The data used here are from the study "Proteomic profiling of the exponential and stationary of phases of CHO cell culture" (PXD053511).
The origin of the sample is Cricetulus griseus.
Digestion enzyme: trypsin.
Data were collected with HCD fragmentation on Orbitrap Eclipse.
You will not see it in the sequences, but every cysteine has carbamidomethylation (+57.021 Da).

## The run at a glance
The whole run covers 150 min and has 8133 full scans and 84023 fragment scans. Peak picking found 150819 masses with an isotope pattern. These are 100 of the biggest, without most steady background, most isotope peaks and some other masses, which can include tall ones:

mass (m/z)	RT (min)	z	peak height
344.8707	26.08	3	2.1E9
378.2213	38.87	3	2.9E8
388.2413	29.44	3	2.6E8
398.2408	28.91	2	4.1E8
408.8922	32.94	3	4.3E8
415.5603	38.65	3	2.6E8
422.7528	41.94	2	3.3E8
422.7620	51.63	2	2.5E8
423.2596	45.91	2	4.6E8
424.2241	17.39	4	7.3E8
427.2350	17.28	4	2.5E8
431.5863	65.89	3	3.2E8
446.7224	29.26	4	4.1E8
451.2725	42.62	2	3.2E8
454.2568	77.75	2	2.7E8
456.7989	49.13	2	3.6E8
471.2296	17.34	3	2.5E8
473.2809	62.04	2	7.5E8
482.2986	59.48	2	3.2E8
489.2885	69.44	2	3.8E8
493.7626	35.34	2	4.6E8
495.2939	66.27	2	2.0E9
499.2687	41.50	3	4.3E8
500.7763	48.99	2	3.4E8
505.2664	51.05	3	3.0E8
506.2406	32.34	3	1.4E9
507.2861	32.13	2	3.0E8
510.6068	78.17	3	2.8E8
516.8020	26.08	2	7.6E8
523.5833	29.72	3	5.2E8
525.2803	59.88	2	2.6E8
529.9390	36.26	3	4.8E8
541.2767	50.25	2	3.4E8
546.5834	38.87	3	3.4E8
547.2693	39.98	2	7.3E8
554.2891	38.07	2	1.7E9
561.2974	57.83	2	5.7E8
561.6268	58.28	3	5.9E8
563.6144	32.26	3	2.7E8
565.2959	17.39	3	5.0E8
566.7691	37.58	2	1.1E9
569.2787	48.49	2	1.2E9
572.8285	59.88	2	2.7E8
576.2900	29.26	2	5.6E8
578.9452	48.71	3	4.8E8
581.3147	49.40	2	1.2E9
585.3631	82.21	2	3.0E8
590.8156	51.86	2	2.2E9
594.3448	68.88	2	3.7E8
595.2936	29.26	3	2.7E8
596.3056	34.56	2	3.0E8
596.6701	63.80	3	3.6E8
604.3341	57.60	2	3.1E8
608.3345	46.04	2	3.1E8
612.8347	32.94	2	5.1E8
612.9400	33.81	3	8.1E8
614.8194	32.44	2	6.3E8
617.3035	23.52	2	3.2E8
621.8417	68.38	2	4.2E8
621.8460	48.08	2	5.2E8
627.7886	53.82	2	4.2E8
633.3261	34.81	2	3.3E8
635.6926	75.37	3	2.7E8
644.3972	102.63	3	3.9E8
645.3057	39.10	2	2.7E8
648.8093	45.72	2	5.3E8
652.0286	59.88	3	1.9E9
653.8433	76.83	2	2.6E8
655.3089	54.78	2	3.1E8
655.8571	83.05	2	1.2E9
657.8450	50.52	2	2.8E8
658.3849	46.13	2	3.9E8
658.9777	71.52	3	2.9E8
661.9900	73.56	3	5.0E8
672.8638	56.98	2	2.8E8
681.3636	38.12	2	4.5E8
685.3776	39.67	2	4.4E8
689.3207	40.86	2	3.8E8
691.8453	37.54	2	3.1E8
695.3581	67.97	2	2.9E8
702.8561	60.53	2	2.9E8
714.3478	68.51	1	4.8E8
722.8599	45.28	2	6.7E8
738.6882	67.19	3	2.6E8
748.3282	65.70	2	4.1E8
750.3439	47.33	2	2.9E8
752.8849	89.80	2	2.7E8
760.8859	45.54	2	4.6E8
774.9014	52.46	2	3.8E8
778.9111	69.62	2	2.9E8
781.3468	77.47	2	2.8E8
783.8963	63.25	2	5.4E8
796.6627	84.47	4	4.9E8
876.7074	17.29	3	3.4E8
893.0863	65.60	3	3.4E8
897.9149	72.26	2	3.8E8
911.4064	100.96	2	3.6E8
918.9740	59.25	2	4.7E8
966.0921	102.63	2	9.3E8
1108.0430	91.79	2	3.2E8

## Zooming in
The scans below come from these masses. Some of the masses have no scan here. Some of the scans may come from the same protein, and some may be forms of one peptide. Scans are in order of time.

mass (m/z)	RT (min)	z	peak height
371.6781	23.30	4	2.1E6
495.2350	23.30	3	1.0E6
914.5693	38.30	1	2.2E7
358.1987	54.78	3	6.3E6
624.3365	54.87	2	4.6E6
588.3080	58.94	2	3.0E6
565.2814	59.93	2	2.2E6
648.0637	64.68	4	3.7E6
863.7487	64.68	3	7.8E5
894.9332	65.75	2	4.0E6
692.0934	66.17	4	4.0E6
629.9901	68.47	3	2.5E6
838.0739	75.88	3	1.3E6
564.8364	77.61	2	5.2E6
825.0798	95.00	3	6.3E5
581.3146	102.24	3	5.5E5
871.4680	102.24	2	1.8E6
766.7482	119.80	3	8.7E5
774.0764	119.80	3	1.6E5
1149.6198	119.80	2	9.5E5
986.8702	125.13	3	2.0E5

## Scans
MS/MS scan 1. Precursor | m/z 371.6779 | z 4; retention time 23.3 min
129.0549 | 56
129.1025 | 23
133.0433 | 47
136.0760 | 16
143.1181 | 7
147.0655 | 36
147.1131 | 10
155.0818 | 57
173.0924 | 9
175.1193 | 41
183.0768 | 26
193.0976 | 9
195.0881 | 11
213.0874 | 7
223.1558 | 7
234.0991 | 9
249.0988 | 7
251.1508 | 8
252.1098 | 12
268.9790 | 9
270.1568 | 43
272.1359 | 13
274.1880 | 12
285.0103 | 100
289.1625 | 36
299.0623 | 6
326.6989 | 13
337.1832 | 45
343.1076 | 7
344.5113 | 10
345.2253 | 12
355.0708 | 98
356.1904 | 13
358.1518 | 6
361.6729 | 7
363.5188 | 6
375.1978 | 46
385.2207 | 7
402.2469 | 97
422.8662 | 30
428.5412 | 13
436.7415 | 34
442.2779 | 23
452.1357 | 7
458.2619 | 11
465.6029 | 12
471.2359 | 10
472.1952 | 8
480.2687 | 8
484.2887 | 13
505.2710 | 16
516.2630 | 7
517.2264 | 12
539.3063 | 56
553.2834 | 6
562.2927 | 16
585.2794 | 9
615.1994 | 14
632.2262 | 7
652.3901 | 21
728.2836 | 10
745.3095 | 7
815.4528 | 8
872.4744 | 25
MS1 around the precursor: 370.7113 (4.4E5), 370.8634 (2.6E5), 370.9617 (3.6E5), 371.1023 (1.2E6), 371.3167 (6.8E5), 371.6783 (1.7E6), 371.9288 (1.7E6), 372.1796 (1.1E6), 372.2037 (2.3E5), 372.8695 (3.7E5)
Possible peptides:
1. EACGGHGYLHINR - 0.99
From: Acyl-coenzyme A oxidase (Acox3, G3GWB9)
Matched peaks: imm C(cam) 133.0433 | imm Y 136.0760 | a2 173.0924 | y1 175.1193 | b2-H2O 183.0768 | int GH 195.0881 | int LH-CO 223.1558 | int LH 251.1508 | int GGH 252.1098 | y4++ 270.1568 | y2-NH3 272.1359 | y2 289.1625 | y5++ 326.6989 | y8+++ 337.1832 | b3-H2O 343.1076 | y9+++ 356.1904 | int HGY 358.1518 | y10+++ 375.1978 | y3-NH3 385.2207 | y3 402.2469 | y11+++ 428.5412 | y7++ 436.7415 | int HGYL 471.2359 | y8++ 505.2710 | y4 539.3063 | y10++ 562.2927 | y5 652.3901 | y6 815.4528 | y7 872.4744

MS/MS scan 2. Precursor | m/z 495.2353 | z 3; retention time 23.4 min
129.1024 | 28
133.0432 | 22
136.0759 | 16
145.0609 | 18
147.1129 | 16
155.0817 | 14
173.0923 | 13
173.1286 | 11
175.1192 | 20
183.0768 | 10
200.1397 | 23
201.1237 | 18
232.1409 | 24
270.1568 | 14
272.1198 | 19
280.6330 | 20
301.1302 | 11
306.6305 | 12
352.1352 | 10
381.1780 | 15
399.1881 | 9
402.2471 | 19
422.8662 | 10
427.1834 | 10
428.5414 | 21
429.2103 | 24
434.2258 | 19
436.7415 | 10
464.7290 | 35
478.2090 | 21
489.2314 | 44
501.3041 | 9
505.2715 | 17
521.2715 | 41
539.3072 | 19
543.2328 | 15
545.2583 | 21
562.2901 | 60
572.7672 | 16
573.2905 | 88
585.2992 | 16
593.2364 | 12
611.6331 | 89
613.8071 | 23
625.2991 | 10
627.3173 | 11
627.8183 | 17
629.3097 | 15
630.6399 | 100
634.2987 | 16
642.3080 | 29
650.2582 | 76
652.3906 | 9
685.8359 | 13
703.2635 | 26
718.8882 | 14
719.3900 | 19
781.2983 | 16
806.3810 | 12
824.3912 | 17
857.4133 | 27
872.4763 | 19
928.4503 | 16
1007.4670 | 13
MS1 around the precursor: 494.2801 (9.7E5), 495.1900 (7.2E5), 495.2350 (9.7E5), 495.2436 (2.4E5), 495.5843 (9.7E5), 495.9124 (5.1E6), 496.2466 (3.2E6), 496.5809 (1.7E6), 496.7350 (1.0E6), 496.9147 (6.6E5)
Same neutral mass as scan 1, at another charge and at about the same time. Recurring here: scan 1's y4, y4++, y5, y7, y7++, y8++, y10++ and y11+++.
Possible peptides:
1. EACGGHGYLHINR - 0.99
From: Acyl-coenzyme A oxidase (Acox3, G3GWB9)
Matched peaks: imm C(cam) 133.0432 | imm Y 136.0759 | a2 173.0923 | y1 175.1192 | b2-H2O 183.0768 | y4++ 270.1568 | y3 402.2471 | y11+++ 428.5414 | y7++ 436.7415 | p-H2O+++ 489.2314 | y8++ 505.2715 | y4 539.3072 | y10++ 562.2901 | y11++ 642.3080 | y5 652.3906 | y7 872.4763
Apparently also in the isolation window: HYQNCMGDMDGR, charge 3, m/z 495.19; its peaks: y2 232.1409 | b2 301.1302 | y4 478.2090 | b4 543.2328 | y5 593.2364 | y6 650.2582 | b5 703.2635 | y7 781.2983

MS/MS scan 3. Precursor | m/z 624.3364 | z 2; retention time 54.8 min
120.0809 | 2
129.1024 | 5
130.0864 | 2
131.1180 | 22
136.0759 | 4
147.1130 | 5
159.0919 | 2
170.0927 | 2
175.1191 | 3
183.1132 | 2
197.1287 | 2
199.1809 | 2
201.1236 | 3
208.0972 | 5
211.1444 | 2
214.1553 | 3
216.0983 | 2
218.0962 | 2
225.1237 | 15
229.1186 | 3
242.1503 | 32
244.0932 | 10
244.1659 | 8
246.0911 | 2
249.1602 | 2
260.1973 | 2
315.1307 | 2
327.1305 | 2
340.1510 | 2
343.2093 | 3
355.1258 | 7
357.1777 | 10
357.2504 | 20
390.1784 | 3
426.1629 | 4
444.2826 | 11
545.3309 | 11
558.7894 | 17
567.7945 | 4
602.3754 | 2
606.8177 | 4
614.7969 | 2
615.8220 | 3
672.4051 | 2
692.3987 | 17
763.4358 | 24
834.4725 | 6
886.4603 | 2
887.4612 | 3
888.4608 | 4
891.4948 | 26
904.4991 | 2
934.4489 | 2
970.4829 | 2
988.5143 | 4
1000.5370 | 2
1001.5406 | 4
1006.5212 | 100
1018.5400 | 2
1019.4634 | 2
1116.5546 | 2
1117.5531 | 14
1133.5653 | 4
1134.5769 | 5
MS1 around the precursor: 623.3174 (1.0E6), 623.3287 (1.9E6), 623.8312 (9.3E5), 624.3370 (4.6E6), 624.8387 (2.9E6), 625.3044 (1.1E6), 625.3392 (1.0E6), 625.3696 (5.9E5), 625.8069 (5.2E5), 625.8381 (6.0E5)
Possible peptides:
1. LQDGAAFTSPLK - 0.99
From: Acyl-coenzyme A oxidase (Acox3, G3GWB9)
Matched peaks: imm F 120.0809 | y1-H2O 129.1024 | y1-NH3 130.0864 | y1 147.1130 | int PL 211.1444 | a2 214.1553 | int QD-CO 216.0983 | b2-NH3 225.1237 | b2 242.1503 | int QD 244.0932 | y2 260.1973 | int DGAA 315.1307 | b3-NH3 340.1510 | b3 357.1777 | y3 357.2504 | y4 444.2826 | y5 545.3309 | y11-H2O++ 558.7894 | y11++ 567.7945 | p-NH3++ 615.8220 | y6 692.3987 | y7 763.4358 | y8 834.4725 | y9 891.4948 | y10-H2O 988.5143 | y10 1006.5212 | y11-NH3 1117.5531 | y11 1134.5769

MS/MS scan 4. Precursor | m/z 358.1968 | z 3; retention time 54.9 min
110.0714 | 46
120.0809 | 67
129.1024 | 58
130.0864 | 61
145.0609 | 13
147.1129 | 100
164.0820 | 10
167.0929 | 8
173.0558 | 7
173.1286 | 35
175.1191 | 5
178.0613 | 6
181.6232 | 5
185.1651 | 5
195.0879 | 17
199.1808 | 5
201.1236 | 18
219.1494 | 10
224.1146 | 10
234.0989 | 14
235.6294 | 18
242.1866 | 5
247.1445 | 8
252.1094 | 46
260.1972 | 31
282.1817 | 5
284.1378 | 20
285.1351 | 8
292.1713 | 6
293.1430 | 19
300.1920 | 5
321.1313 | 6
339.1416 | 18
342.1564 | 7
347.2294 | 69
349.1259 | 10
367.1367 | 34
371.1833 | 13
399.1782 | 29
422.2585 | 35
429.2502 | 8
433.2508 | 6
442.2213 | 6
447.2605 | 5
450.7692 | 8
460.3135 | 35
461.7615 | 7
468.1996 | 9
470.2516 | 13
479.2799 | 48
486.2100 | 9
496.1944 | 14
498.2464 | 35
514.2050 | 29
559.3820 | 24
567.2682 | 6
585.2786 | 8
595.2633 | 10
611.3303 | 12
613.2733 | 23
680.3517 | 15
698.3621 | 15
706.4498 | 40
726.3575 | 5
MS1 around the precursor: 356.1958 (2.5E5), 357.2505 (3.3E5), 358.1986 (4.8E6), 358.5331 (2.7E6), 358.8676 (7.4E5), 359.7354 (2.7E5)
Possible peptides:
1. [Gln->pyro-Glu]-QGTM[Oxidation]PVSLLK - 0.85
From: Nucleoporin Nup43 (Nup43, A0A061IIZ7)
Matched peaks: y1-H2O 129.1024 | y1-NH3 130.0864 | y1 147.1129 | y2-H2O 242.1866 | y2 260.1972 | int VSL-H2O 282.1817 | int VSL 300.1920 | y4 460.3135 | y5 559.3820

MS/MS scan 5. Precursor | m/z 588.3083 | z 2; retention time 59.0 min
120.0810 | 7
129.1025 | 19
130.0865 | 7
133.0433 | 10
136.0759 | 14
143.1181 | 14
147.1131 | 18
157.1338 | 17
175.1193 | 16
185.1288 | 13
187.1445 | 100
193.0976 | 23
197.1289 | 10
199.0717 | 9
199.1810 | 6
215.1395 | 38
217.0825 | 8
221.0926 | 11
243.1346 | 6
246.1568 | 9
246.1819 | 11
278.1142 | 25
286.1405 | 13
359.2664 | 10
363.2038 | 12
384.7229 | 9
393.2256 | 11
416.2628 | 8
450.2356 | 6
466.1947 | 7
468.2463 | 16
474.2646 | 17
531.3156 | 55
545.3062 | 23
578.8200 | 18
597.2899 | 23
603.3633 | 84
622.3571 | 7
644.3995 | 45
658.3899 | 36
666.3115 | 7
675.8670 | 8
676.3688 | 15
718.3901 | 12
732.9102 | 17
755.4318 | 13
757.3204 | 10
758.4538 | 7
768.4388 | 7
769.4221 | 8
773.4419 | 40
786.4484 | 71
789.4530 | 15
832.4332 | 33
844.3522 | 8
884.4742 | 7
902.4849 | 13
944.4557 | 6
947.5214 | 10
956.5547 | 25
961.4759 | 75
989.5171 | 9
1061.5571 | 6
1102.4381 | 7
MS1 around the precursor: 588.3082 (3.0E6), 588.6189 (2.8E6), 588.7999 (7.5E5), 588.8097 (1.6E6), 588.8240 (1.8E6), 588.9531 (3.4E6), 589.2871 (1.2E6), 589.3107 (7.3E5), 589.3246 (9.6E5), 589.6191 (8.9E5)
Possible peptides:
1. TLENDPLFAR - 0.99
From: Acyl-coenzyme A oxidase (Acox3, G3GWB9)
Matched peaks: imm F 120.0810 | y1 175.1193 | a2 187.1445 | b2-H2O 197.1289 | b2 215.1395 | y2 246.1568 | y3 393.2256 | y5 603.3633 | y6 718.3901 | y7 832.4332 | y8-NH3 944.4557 | y8 961.4759
Apparently also in the isolation window: GYGIQIEQIR, charge 2, m/z 588.82; its peaks: b2 221.0926 | b3 278.1142 | y3 416.2628 | y4 545.3062 | y5 658.3899 | y6 786.4484 | y8 956.5547

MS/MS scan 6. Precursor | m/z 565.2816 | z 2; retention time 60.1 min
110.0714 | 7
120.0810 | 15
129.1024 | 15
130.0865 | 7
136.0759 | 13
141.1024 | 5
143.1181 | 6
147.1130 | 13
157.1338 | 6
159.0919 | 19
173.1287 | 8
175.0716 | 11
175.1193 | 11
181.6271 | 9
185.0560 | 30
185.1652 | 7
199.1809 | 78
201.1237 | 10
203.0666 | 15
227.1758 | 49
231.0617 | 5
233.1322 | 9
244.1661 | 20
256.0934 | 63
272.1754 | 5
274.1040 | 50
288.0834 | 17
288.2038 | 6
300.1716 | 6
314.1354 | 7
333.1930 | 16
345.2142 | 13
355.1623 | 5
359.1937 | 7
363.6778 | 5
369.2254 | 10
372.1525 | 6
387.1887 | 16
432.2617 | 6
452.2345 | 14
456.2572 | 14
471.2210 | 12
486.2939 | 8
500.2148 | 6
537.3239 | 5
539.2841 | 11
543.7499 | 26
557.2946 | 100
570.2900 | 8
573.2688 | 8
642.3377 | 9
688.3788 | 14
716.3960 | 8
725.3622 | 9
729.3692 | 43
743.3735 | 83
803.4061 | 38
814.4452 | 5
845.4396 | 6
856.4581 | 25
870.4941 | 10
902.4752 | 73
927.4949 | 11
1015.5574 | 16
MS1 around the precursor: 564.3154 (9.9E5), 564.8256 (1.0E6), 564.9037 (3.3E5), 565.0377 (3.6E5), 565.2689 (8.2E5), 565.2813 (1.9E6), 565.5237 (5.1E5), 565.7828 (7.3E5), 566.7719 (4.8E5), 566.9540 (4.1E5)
Possible peptides:
1. DSALWPDTPK - 0.99
From: Acyl-coenzyme A oxidase (Acox3, G3GWB9)
Matched peaks: y1-H2O 129.1024 | y1-NH3 130.0865 | y1 147.1130 | imm W 159.0919 | a2 175.0716 | b2-H2O 185.0560 | b2 203.0666 | y2 244.1661 | b3-H2O 256.0934 | int LW-CO 272.1754 | b3 274.1040 | int LW 300.1716 | int PDT 314.1354 | y3 345.2142 | a4 359.1937 | y6-NH3++ 363.6778 | b4 387.1887 | int WPDT 500.2148 | y5-H2O 539.2841 | y5 557.2946 | b5 573.2688 | y6-H2O 725.3622 | y6 743.3735 | y7 856.4581 | y8 927.4949
Apparently also in the isolation window: ILVDQQVWK, charge 2, m/z 564.83; its peaks: b2 227.1758 | y2 333.1930 | y3 432.2617 | y5 688.3788 | y6 803.4061 | y7 902.4752 | y8 1015.5574

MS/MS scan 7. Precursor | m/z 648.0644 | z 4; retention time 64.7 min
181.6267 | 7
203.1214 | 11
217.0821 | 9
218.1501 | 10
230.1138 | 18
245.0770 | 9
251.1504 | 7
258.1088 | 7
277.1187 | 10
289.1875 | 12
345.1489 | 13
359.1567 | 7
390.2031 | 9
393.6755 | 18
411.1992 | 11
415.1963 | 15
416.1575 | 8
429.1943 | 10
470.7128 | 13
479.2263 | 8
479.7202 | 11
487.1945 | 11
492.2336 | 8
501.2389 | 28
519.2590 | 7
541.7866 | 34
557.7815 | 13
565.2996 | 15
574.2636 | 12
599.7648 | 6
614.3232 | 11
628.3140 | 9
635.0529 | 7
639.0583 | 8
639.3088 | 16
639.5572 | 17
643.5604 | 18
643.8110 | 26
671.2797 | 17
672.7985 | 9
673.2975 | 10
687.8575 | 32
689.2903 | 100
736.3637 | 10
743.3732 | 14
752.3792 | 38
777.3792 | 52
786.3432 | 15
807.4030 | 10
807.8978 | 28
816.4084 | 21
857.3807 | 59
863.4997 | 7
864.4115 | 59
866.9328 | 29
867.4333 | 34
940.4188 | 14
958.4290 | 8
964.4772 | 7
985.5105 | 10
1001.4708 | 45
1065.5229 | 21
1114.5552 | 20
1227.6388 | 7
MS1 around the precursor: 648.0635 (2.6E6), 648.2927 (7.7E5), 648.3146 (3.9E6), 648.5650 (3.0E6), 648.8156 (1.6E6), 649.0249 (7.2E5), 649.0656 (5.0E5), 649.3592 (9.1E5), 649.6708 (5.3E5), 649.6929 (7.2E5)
Possible peptides:
1. TTAHYDPATQEFIIHSPDFEAAK - 0.99
From: Acyl-coenzyme A oxidase (Acox3, G3GWB9)
Matched peaks: y2 218.1501 | int TQ 230.1138 | int IH 251.1504 | int QE 258.1088 | int EF 277.1187 | y3 289.1875 | b6++ 345.1489 | int TQE 359.1567 | int EFI 390.2031 | b7++ 393.6755 | b4 411.1992 | int HYD 416.1575 | b8++ 429.1943 | b9-H2O++ 470.7128 | b9++ 479.7202 | int AHYD 487.1945 | y9-H2O++ 492.2336 | y9++ 501.2389 | y10++ 557.7815 | y5 565.2996 | b5 574.2636 | y11++ 614.3232 | p-H2O++++ 643.5604 | p-NH3++++ 643.8110 | b6-H2O 671.2797 | b12-H2O++ 672.7985 | b12-H2O++ isotope 673.2975 | y12++ 687.8575 | b6 689.2903 | y13-H2O++ 743.3732 | y13++ 752.3792 | y7 777.3792 | b7 786.3432 | y14-H2O++ 807.4030 | y14-NH3++ 807.8978 | y14++ 816.4084 | b8 857.3807 | y8 864.4115 | y15++ 866.9328 | y15++ isotope 867.4333 | b9-H2O 940.4188 | b9 958.4290 | y9 1001.4708 | y10 1114.5552 | y11 1227.6388

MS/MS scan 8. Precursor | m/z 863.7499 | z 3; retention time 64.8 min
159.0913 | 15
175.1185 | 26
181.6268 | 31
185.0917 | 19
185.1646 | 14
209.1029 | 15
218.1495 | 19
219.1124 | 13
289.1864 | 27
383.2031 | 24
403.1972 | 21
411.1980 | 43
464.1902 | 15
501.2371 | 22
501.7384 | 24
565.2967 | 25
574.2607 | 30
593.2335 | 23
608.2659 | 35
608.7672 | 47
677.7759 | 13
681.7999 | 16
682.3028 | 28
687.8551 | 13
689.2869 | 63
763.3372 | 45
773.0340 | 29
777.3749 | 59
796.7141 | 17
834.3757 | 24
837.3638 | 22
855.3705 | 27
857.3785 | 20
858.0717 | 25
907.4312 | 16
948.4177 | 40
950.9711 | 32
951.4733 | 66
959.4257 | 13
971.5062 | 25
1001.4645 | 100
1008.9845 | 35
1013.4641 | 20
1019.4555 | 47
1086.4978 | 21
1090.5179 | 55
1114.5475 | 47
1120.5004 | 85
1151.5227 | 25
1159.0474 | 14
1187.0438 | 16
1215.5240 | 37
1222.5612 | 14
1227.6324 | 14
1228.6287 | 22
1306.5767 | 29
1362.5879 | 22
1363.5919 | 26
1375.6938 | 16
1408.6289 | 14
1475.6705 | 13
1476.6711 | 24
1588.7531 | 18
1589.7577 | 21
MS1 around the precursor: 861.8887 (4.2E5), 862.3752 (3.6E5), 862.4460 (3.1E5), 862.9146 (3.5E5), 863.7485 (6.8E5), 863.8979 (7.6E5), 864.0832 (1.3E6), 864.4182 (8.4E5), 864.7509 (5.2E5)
Same neutral mass as scan 7, at another charge and at about the same time. Shared peaks include scan 7's y3, y5, y7, y9, y9++, y10, y11 and y12++.
Possible peptides:
1. TTAHYDPATQEFIIHSPDFEAAK - 0.99
From: Acyl-coenzyme A oxidase (Acox3, G3GWB9)
Matched peaks: b2-H2O 185.0917 | y2 218.1495 | y3 289.1864 | a4 383.2031 | b4 411.1980 | y9++ 501.2371 | y9++ isotope 501.7384 | y5 565.2967 | b5 574.2607 | b11++ 608.2659 | b11++ isotope 608.7672 | b12++ 681.7999 | y12++ 687.8551 | b6 689.2869 | y7 777.3749 | b8 857.3785 | p-NH3+++ 858.0717 | y17++ 950.9711 | y17++ isotope 951.4733 | y9 1001.4645 | y10 1114.5475 | b11 1215.5240 | y11 1227.6324 | b12 1362.5879 | b12 isotope 1363.5919 | b13 1475.6705 | b13 isotope 1476.6711 | b14 1588.7531 | b14 isotope 1589.7577
Apparently also in the isolation window: AFTTWTANAGIEECR, charge 2, m/z 863.90; its peaks: y1 175.1185 | b2 219.1124 | y3 464.1902 | y4 593.2335 | y6 763.3372 | y7 834.3757 | y8 948.4177 | y9 1019.4555 | y10 1120.5004 | y11 1306.5767

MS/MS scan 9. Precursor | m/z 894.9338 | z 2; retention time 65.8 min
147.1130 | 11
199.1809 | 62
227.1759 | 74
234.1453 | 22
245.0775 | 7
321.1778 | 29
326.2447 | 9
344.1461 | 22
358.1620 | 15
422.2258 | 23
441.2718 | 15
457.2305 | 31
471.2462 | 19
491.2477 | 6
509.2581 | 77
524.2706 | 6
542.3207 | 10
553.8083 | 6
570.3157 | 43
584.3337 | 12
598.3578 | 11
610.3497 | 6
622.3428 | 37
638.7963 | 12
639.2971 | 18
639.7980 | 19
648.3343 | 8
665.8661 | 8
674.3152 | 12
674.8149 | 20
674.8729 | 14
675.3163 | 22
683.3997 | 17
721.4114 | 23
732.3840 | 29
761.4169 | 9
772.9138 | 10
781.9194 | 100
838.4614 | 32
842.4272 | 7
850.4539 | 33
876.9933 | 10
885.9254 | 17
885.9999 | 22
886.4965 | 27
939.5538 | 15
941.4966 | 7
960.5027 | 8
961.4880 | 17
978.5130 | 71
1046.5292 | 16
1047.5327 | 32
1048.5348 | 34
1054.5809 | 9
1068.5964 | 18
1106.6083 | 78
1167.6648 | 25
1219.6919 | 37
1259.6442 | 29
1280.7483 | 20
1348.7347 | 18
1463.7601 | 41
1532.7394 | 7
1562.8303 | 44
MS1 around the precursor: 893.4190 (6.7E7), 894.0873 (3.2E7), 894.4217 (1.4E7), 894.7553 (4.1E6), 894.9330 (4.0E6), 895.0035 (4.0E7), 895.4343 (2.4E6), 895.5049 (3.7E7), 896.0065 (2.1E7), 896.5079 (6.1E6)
Possible peptides:
1. QQGSEPCQILSLTGDR - 0.90
From: Nucleoporin Nup43 (Nup43, A0A061IIZ7)
Matched peaks: y6 648.3343 | y7 761.4169 | p-H2O++ 885.9254 | y11 1259.6442 | y14 1532.7394

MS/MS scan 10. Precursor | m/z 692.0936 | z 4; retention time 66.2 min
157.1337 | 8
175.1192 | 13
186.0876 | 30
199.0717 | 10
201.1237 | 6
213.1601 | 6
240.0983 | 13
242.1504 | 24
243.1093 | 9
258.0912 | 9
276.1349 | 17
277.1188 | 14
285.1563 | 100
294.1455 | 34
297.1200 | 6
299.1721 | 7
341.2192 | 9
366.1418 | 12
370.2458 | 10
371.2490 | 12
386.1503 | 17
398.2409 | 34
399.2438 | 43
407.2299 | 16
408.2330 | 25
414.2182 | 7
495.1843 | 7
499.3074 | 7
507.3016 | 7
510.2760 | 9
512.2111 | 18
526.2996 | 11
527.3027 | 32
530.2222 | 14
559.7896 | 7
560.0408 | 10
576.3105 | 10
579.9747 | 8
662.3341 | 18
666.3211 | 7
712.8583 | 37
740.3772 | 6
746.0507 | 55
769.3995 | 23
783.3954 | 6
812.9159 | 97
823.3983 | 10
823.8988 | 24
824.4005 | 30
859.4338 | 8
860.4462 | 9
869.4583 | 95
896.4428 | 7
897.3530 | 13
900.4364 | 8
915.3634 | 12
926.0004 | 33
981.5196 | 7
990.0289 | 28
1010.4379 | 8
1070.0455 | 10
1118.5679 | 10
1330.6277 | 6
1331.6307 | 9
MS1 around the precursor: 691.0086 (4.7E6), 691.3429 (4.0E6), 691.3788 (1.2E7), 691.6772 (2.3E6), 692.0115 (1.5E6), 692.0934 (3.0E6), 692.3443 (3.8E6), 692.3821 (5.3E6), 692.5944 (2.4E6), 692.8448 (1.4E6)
Possible peptides:
1. QQGSEPCQILSLTGDRVPLHCVDR - 0.99
From: Nucleoporin Nup43 (Nup43, A0A061IIZ7)
Matched peaks: y1 175.1192 | int QG 186.0876 | int LS 201.1237 | b2-NH3 240.0983 | int QI 242.1504 | int PC 258.0912 | b3-NH3 297.1200 | int PCQ 386.1503 | b5-H2O 512.2111 | b5 530.2222 | y9++ 576.3105 | y15+++ 579.9747 | y11++ 662.3341 | y12++ 712.8583 | y19+++ 746.0507 | y13++ 769.3995 | y14++ 812.9159 | y15-H2O++ 860.4462 | y15++ 869.4583 | y7 896.4428 | b8-H2O 897.3530 | b8 915.3634 | y16++ 926.0004 | y17-NH3++ 981.5196 | y17++ 990.0289 | b9-H2O 1010.4379 | y18++ 1070.0455 | y19++ 1118.5679

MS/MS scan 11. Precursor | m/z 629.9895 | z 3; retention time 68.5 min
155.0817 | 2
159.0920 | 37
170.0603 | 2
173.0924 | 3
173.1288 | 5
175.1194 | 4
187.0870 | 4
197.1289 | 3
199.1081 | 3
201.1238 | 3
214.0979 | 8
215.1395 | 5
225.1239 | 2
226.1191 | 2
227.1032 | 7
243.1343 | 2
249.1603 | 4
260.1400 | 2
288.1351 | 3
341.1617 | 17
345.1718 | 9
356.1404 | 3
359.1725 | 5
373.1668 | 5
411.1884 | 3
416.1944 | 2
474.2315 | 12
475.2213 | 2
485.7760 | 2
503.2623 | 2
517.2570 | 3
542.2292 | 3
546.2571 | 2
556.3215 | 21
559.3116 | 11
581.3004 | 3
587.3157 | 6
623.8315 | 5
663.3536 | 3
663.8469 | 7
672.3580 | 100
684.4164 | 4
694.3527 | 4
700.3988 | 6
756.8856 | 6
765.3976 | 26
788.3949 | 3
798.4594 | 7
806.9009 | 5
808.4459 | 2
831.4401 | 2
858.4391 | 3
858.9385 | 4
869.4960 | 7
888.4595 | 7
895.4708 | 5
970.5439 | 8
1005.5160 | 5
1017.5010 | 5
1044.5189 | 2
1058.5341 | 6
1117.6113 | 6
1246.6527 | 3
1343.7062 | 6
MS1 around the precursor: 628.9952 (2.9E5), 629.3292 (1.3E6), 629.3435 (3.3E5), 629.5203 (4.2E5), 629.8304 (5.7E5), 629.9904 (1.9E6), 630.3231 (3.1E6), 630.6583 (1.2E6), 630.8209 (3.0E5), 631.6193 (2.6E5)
Possible peptides:
1. ATWWPEFTANKPVANR - 0.99
From: Acyl-coenzyme A oxidase (Acox3, G3GWB9)
Matched peaks: b2-H2O 155.0817 | imm W 159.0920 | b2 173.0924 | y1 175.1194 | int PV 197.1289 | int PE-CO 199.1081 | int PE 227.1032 | int TW-CO 260.1400 | int TW 288.1351 | b3-H2O 341.1617 | int WW-CO 345.1718 | b3 359.1725 | int WW 373.1668 | int PEFT 475.2213 | y9++ 485.7760 | int PEFTA 546.2571 | y5 556.3215 | y10++ 559.3116 | y11++ 623.8315 | y12-H2O++ 663.3536 | y12-NH3++ 663.8469 | y12++ 672.3580 | y6 684.4164 | y13-NH3++ 756.8856 | y13++ 765.3976 | y7 798.4594 | y14++ 858.4391 | y14++ isotope 858.9385 | y8 869.4960 | y9 970.5439 | y10 1117.6113 | y11 1246.6527 | y12 1343.7062

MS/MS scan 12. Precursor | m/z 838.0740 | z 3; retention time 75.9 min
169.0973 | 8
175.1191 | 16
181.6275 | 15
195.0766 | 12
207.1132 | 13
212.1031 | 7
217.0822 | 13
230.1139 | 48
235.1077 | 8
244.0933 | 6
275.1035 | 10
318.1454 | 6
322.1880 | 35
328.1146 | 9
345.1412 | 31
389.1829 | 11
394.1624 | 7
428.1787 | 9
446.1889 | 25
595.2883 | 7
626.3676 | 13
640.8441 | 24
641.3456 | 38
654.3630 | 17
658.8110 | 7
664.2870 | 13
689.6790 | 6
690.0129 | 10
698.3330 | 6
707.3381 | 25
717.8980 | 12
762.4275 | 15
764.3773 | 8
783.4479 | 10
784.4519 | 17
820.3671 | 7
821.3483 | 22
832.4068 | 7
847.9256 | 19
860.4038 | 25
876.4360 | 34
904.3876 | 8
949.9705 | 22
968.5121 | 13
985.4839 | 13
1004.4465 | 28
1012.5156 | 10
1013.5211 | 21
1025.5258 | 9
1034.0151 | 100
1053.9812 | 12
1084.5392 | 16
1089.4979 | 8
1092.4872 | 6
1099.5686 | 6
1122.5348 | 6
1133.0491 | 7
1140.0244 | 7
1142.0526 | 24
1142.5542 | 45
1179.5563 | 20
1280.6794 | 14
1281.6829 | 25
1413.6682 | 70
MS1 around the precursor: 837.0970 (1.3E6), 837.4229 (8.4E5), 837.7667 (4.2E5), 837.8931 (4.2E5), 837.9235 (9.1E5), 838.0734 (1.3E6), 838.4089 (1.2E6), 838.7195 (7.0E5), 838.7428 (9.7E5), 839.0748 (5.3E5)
Possible peptides:
1. TQDTPAFGPALPHGGGPFAANADFR - 0.99
From: Signal-induced proliferation-associated protein 1 (Sipa1, A0A9J7FQZ6)
Matched peaks: int PA 169.0973 | y1 175.1191 | b2-H2O 212.1031 | int DT 217.0822 | b2 230.1139 | int QD 244.0933 | y2 322.1880 | b3-NH3 328.1146 | b3 345.1412 | b4-H2O 428.1787 | b4 446.1889 | y13++ 658.8110 | y14-H2O++ 698.3330 | y14++ 707.3381 | y7 764.3773 | y17++ 847.9256 | y18++ 876.4360 | y19++ 949.9705 | y20++ 985.4839 | y21++ 1034.0151 | y22++ 1084.5392 | y11 1122.5348 | y23-H2O++ 1133.0491 | y23++ 1142.0526 | y23++ isotope 1142.5542 | y12 1179.5563 | y14 1413.6682

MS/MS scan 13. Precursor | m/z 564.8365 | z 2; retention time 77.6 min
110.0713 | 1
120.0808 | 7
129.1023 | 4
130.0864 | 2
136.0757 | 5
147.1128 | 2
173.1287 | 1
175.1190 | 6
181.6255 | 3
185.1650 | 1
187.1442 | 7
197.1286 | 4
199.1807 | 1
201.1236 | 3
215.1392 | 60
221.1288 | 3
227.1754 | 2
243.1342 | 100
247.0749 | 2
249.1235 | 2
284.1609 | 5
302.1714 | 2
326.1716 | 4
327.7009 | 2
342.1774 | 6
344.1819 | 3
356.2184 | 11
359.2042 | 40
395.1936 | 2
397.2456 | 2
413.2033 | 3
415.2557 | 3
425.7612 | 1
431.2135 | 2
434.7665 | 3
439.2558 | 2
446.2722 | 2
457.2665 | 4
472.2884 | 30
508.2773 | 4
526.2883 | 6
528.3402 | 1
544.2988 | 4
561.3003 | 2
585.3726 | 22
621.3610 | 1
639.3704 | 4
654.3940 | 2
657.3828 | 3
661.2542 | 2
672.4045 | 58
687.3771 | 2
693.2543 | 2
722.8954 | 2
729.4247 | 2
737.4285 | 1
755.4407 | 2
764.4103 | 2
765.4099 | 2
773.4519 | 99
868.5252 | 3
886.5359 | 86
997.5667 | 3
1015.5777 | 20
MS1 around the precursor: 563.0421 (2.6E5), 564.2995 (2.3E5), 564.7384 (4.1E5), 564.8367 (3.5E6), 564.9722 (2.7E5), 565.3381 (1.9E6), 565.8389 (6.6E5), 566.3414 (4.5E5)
Possible peptides:
1. IEITSLLPSR - 0.99
From: Nucleoporin Nup43 (Nup43, A0A061IIZ7)
Matched peaks: int SL-CO 173.1287 | y1 175.1190 | int LL-CO 199.1807 | int SL 201.1236 | a2 215.1392 | int LL 227.1754 | b2 243.1342 | int ITS-H2O 284.1609 | int ITS 302.1714 | int EIT-H2O 326.1716 | y6-H2O++ 327.7009 | y3-NH3 342.1774 | int EIT 344.1819 | b3 356.2184 | y3 359.2042 | int ITSL 415.2557 | int EITS 431.2135 | y8-H2O++ 434.7665 | b4-H2O 439.2558 | b4 457.2665 | y4 472.2884 | b5-H2O 526.2883 | b5 544.2988 | y5 585.3726 | b6-H2O 639.3704 | y6-H2O 654.3940 | b6 657.3828 | y6 672.4045 | y7-H2O 755.4407 | y7 773.4519 | y8-H2O 868.5252 | y8 886.5359 | y9-H2O 997.5667 | y9 1015.5777

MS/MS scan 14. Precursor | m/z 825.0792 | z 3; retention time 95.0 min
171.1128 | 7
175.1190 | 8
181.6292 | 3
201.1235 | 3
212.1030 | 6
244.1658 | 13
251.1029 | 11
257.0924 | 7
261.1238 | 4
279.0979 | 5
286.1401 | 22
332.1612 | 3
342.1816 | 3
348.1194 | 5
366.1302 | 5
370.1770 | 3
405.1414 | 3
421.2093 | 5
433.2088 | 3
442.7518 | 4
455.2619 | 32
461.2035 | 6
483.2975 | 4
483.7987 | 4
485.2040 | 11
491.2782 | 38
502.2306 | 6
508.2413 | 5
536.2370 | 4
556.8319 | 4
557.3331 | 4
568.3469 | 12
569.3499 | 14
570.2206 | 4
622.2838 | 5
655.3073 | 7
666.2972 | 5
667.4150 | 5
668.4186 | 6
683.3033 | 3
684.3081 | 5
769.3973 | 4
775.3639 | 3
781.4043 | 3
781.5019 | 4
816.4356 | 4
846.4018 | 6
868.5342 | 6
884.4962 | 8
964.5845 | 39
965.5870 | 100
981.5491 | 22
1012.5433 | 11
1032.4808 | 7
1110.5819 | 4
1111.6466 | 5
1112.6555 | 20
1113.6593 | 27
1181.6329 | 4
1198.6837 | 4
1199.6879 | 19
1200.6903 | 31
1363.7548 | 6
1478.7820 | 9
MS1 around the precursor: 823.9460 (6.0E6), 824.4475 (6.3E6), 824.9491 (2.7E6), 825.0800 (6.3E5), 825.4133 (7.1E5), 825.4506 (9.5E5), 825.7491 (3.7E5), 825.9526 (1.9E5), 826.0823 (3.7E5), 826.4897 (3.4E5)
Possible peptides:
1. AGFEAAEVAWPYAEPPQALASAAR - 0.90
From: Putative hydroxypyruvate isomerase (Hyi, A0A9J7F9V6)
Matched peaks: y1 175.1190 | y9++ 442.7518 | y10++ 491.2782 | b8 775.3639 | b9 846.4018 | y9 884.4962 | y10 981.5491 | b10 1032.4808 | y11 1110.5819 | y12 1181.6329
Apparently also in the isolation window: GIDYSFPSLVLPNPK, charge 2, m/z 823.95; its peaks: b2 171.1128 | y2 244.1658 | b3 286.1401 | y4 455.2619 | b5 536.2370 | y5 568.3469 | y6 667.4150 | b6 683.3033 | y9 964.5845 | y10 1111.6466 | y11 1198.6837

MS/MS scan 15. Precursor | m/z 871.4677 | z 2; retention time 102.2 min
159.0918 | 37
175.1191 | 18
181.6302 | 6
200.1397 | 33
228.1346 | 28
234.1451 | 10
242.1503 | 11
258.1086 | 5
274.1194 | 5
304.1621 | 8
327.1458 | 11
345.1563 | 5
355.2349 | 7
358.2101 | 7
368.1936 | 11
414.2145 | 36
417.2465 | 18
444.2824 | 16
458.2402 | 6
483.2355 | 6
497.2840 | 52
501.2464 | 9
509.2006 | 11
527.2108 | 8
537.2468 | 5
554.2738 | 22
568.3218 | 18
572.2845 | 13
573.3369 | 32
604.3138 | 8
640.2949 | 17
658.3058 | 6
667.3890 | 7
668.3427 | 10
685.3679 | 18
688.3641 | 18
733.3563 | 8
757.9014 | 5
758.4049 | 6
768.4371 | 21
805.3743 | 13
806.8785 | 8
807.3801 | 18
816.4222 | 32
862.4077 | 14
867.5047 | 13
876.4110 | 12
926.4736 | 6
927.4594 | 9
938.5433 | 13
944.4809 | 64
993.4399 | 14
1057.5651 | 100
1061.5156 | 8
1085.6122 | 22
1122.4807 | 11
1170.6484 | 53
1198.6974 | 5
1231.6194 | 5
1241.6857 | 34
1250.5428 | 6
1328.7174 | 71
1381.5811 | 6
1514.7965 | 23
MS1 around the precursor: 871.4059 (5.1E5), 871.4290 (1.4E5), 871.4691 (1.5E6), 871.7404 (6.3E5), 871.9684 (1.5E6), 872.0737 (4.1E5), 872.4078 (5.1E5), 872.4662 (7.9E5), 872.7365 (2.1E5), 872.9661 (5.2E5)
Possible peptides:
1. NLWSAILQQDGVLER - 0.99
From: Acyl-coenzyme A oxidase (Acox3, G3GWB9)
Matched peaks: imm W 159.0918 | y1 175.1191 | a2 200.1397 | b2 228.1346 | int LQ 242.1503 | int WS 274.1194 | y2 304.1621 | int WSA-H2O 327.1458 | int WSA 345.1563 | int ILQ 355.2349 | b3 414.2145 | y3 417.2465 | int LWSA 458.2402 | b4-H2O 483.2355 | b4 501.2464 | b5-H2O 554.2738 | b5 572.2845 | y5 573.3369 | b6-NH3 668.3427 | b6 685.3679 | y6 688.3641 | y13++ 757.9014 | y13++ isotope 758.4049 | y7 816.4222 | y8-H2O 926.4736 | y8-NH3 927.4594 | y8 944.4809 | y9 1057.5651 | y10 1170.6484 | y11 1241.6857 | y12 1328.7174 | y13 1514.7965

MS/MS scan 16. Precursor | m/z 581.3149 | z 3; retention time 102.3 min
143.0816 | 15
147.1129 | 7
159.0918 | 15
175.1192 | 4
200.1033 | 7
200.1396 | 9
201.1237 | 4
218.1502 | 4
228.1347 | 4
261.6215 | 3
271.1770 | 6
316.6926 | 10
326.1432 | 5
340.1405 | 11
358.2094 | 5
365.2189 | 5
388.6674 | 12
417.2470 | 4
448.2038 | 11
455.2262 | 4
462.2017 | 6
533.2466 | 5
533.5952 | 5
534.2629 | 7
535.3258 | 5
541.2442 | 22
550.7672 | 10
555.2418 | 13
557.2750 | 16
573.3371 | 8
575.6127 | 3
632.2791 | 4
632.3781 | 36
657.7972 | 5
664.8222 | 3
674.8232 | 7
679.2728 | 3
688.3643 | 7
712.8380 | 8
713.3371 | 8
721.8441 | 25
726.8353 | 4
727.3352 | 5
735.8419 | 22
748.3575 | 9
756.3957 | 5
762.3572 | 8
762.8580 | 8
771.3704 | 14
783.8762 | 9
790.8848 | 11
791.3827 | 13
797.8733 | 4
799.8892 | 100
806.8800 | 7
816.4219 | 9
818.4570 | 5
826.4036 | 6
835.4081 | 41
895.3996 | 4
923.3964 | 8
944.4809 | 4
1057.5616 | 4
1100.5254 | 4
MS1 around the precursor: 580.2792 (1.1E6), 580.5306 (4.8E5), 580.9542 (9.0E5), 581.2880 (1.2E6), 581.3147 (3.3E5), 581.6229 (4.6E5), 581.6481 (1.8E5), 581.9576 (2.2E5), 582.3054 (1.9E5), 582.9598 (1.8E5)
The same neutral mass as scan 15, at another charge and at about the same time. Recurring here: that scan's b2, y1, y3, y5, y6, y7, y8 and y9.
Possible peptides:
1. NLWSAILQQDGVLER - 0.90
From: Acyl-coenzyme A oxidase (Acox3, G3GWB9)
Matched peaks: imm W 159.0918 | y1 175.1192 | a2 200.1396 | b2 228.1347 | y3 417.2470 | y5 573.3371 | y6 688.3643 | y7 816.4219 | y8 944.4809 | y9 1057.5616

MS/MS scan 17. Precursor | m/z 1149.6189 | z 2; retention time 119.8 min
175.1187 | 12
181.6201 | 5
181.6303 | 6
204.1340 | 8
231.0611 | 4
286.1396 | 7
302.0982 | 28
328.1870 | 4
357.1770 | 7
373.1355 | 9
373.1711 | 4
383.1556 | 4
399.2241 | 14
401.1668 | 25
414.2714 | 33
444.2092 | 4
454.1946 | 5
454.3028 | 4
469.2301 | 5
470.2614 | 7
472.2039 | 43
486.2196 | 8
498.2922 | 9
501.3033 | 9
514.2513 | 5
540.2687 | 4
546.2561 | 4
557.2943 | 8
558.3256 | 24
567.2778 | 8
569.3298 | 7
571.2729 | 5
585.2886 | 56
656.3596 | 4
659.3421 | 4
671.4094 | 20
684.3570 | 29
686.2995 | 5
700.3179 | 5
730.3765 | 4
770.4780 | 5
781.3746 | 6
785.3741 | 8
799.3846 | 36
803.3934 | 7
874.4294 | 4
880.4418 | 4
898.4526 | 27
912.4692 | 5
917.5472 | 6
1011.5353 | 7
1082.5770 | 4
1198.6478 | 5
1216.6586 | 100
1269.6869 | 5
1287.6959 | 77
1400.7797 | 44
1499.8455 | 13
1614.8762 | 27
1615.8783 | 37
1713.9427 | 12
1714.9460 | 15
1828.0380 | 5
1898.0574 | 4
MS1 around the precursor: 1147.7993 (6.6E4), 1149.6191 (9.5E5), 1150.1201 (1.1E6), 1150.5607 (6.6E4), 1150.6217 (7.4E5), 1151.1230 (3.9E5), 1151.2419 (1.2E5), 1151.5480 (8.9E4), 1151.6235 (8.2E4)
Possible peptides:
1. DDAVALVDVIAPSDFVLGSPIGK - 0.99
From: Acyl-coenzyme A oxidase (Acox3, G3GWB9)
Matched peaks: y2 204.1340 | b2 231.0611 | int DAV 286.1396 | b3 302.0982 | int LVD 328.1870 | int DAVA 357.1770 | a4 373.1711 | b4-H2O 383.1556 | int ALVD 399.2241 | b4 401.1668 | y4 414.2714 | a5 444.2092 | b5-H2O 454.1946 | b5 472.2039 | y5 501.3033 | int PSDFV 546.2561 | a6 557.2943 | y6 558.3256 | b6-H2O 567.2778 | b6 585.2886 | a7 656.3596 | int PSDFVL 659.3421 | y7 671.4094 | b7 684.3570 | y8 770.4780 | b8-H2O 781.3746 | b8 799.3846 | b9-H2O 880.4418 | b9 898.4526 | y9 917.5472 | b10 1011.5353 | b11 1082.5770 | y12-H2O 1198.6478 | y12 1216.6586 | y13-H2O 1269.6869 | y13 1287.6959 | y14 1400.7797 | y15 1499.8455 | y16 1614.8762 | y16 isotope 1615.8783 | y17 1713.9427 | y17 isotope 1714.9460 | y19 1898.0574

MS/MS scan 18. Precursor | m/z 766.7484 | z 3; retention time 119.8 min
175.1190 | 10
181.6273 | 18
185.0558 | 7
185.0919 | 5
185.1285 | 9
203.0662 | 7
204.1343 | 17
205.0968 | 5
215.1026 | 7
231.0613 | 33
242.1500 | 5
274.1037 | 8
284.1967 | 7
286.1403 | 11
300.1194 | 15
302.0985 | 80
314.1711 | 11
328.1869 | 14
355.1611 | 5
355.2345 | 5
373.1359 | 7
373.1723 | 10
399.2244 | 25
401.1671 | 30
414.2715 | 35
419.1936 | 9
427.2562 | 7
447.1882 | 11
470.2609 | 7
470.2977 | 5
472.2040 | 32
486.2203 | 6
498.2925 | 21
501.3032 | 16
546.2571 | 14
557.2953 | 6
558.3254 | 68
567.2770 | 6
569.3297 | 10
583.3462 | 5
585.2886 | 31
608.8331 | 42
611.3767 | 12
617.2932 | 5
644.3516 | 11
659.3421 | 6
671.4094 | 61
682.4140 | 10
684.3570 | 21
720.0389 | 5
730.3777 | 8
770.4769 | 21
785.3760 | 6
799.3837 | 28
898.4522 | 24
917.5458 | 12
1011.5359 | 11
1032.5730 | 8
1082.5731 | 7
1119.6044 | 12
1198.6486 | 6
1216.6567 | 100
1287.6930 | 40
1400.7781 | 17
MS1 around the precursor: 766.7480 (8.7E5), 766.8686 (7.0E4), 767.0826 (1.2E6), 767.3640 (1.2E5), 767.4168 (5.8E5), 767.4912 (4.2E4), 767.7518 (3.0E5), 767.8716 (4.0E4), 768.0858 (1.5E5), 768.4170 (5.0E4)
The same neutral mass as scan 17, at another charge and at about the same time. Shared peaks include scan 17's y5, y6, y7, y8, y9, y12, y13 and y14.
Possible peptides:
1. DDAVALVDVIAPSDFVLGSPIGK - 0.99
From: Acyl-coenzyme A oxidase (Acox3, G3GWB9)
Matched peaks: int PS 185.0919 | int AL 185.1285 | a2 203.0662 | y2 204.1343 | int VD 215.1026 | b2 231.0613 | y5-H2O++ 242.1500 | a3 274.1037 | int VAL 284.1967 | int DAV 286.1403 | int PSD 300.1194 | b3 302.0985 | int VDV 314.1711 | int LVD 328.1869 | int AVAL 355.2345 | a4 373.1723 | int ALVD 399.2244 | b4 401.1671 | y4 414.2715 | int LVDV 427.2562 | int PSDF 447.1882 | b5 472.2040 | y5 501.3032 | int PSDFV 546.2571 | a6 557.2953 | y6 558.3254 | b6-H2O 567.2770 | b6 585.2886 | y12++ 608.8331 | y13++ 644.3516 | int PSDFVL 659.3421 | y7 671.4094 | b7 684.3570 | y8 770.4769 | b8 799.3837 | b9 898.4522 | y9 917.5458 | b10 1011.5359 | y10 1032.5730 | b11 1082.5731 | y11 1119.6044 | y12-H2O 1198.6486 | y12 1216.6567 | y13 1287.6930 | y14 1400.7781

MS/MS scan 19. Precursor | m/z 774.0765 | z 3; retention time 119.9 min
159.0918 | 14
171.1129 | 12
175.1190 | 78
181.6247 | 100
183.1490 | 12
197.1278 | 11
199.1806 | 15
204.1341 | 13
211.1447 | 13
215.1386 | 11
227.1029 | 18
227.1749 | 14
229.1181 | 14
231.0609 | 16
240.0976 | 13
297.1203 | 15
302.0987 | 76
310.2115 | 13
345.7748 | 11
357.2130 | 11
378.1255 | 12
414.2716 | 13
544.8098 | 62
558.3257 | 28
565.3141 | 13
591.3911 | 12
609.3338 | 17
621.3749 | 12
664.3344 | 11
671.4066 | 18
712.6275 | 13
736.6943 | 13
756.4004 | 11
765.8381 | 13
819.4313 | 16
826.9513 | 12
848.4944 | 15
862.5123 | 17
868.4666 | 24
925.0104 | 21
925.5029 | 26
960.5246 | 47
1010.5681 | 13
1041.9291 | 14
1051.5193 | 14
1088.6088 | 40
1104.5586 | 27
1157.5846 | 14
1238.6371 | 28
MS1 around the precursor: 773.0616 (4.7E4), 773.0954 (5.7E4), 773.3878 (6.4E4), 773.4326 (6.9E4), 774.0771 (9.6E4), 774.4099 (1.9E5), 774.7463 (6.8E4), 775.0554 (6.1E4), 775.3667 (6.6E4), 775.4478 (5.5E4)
Possible peptides:
1. DDAVALVDVIAPSDFVLGSPIGK with a sodium ion in place of a proton (+21.982 Da) (unlocalised) - 0.40
From: Acyl-coenzyme A oxidase (Acox3, G3GWB9), if the peptide is right
Matched peaks: y2 204.1341 | b2 231.0609 | b3 302.0987 | int VLGS 357.2130 | y4 414.2716 | y6 558.3257 | y7 671.4066 | y17++ 868.4666 | y18++ 925.0104 | y19++ 960.5246 | y12 1238.6371

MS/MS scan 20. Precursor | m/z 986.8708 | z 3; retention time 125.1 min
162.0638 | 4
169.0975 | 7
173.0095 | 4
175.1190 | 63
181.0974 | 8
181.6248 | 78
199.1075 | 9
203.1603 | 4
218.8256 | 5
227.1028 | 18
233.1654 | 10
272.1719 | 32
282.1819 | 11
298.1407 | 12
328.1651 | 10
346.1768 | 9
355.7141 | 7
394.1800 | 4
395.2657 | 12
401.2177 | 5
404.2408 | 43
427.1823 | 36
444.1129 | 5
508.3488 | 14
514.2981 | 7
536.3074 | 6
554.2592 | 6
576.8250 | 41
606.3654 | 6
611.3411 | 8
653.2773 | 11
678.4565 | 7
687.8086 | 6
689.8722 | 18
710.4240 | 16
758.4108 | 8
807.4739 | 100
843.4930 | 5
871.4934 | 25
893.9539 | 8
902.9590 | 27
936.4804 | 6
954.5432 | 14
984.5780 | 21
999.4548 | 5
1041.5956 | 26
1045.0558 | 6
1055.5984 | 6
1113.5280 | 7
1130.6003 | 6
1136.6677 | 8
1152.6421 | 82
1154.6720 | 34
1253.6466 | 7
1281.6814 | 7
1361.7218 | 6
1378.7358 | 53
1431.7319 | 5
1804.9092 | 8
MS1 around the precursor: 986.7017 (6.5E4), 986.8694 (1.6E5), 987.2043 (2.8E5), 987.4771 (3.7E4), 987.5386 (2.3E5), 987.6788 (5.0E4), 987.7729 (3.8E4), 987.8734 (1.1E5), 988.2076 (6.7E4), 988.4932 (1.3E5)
Possible peptides:
1. LFTDPLALLGLPAEEPEPTFPPVLEPR - 0.99
From: Signal-induced proliferation-associated protein 1 (Sipa1, A0A9J7FQZ6)
Matched peaks: int PA 169.0975 | y1 175.1190 | int PT-H2O 181.0974 | int PT 199.1075 | int EP 227.1028 | a2 233.1654 | y2 272.1719 | int PLA 282.1819 | int PAE 298.1407 | int PTF-H2O 328.1651 | int PTF 346.1768 | y6++ 355.7141 | int PLAL 395.2657 | y3 401.2177 | y7++ 404.2408 | int PAEE 427.1823 | int PLALL 508.3488 | y4 514.2981 | int PPVLE 536.3074 | y10++ 576.8250 | int PAEEPE 653.2773 | y12++ 689.8722 | y6 710.4240 | b7 758.4108 | y7 807.4739 | a8 843.4930 | b8 871.4934 | y16-H2O++ 893.9539 | y16++ 902.9590 | y8 954.5432 | b9 984.5780 | b10 1041.5956 | y9 1055.5984 | b11-H2O 1136.6677 | y10 1152.6421 | b11 1154.6720 | y11 1281.6814 | y12-NH3 1361.7218 | y12 1378.7358 | y16 1804.9092

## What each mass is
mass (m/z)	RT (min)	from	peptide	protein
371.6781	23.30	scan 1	EACGGHGYLHINR	Acox3
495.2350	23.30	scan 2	EACGGHGYLHINR	Acox3
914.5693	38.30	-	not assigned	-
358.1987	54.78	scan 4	[Gln->pyro-Glu]-QGTM[Oxidation]PVSLLK	Nup43
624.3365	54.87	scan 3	LQDGAAFTSPLK	Acox3
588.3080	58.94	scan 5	TLENDPLFAR	Acox3
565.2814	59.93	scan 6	DSALWPDTPK	Acox3
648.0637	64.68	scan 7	TTAHYDPATQEFIIHSPDFEAAK	Acox3
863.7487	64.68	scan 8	TTAHYDPATQEFIIHSPDFEAAK	Acox3
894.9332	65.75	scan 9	QQGSEPCQILSLTGDR	Nup43
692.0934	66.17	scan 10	QQGSEPCQILSLTGDRVPLHCVDR	Nup43
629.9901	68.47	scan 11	ATWWPEFTANKPVANR	Acox3
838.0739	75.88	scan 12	TQDTPAFGPALPHGGGPFAANADFR	Sipa1
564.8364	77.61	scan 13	IEITSLLPSR	Nup43
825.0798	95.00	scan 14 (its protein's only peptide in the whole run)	AGFEAAEVAWPYAEPPQALASAAR	Hyi (rests on one peptide)
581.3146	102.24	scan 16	NLWSAILQQDGVLER	Acox3
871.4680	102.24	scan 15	NLWSAILQQDGVLER	Acox3
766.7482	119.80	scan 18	DDAVALVDVIAPSDFVLGSPIGK	Acox3
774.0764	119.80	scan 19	DDAVALVDVIAPSDFVLGSPIGK, carrying a sodium ion in place of a proton (+21.982 Da) at an undetermined site (only a guess)	Acox3, if the peptide is right
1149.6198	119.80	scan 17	DDAVALVDVIAPSDFVLGSPIGK	Acox3
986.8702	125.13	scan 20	LFTDPLALLGLPAEEPEPTFPPVLEPR	Sipa1

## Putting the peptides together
- Scans 1, 2, 3, 5, 6, 7, 8, 11, 15, 16, 17 and 18: 8 peptides of Acyl-coenzyme A oxidase (Acox3, G3GWB9). These scans cover residues 9-18, 54-63, 172-194, 424-436, 473-484, 635-657 and 665-695 of its 700 residues. Scan 19 may belong here too.
- Scans 4, 9, 10 and 13: 4 peptides of Nucleoporin Nup43 (Nup43, A0A061IIZ7). These scans cover residues 202-225, 249-258 and 340-349 of its 380 residues.
- Scans 12 and 20: 2 peptides of Signal-induced proliferation-associated protein 1 (Sipa1, A0A9J7FQZ6). These scans cover residues 90-116 and 482-506 of its 1044 residues.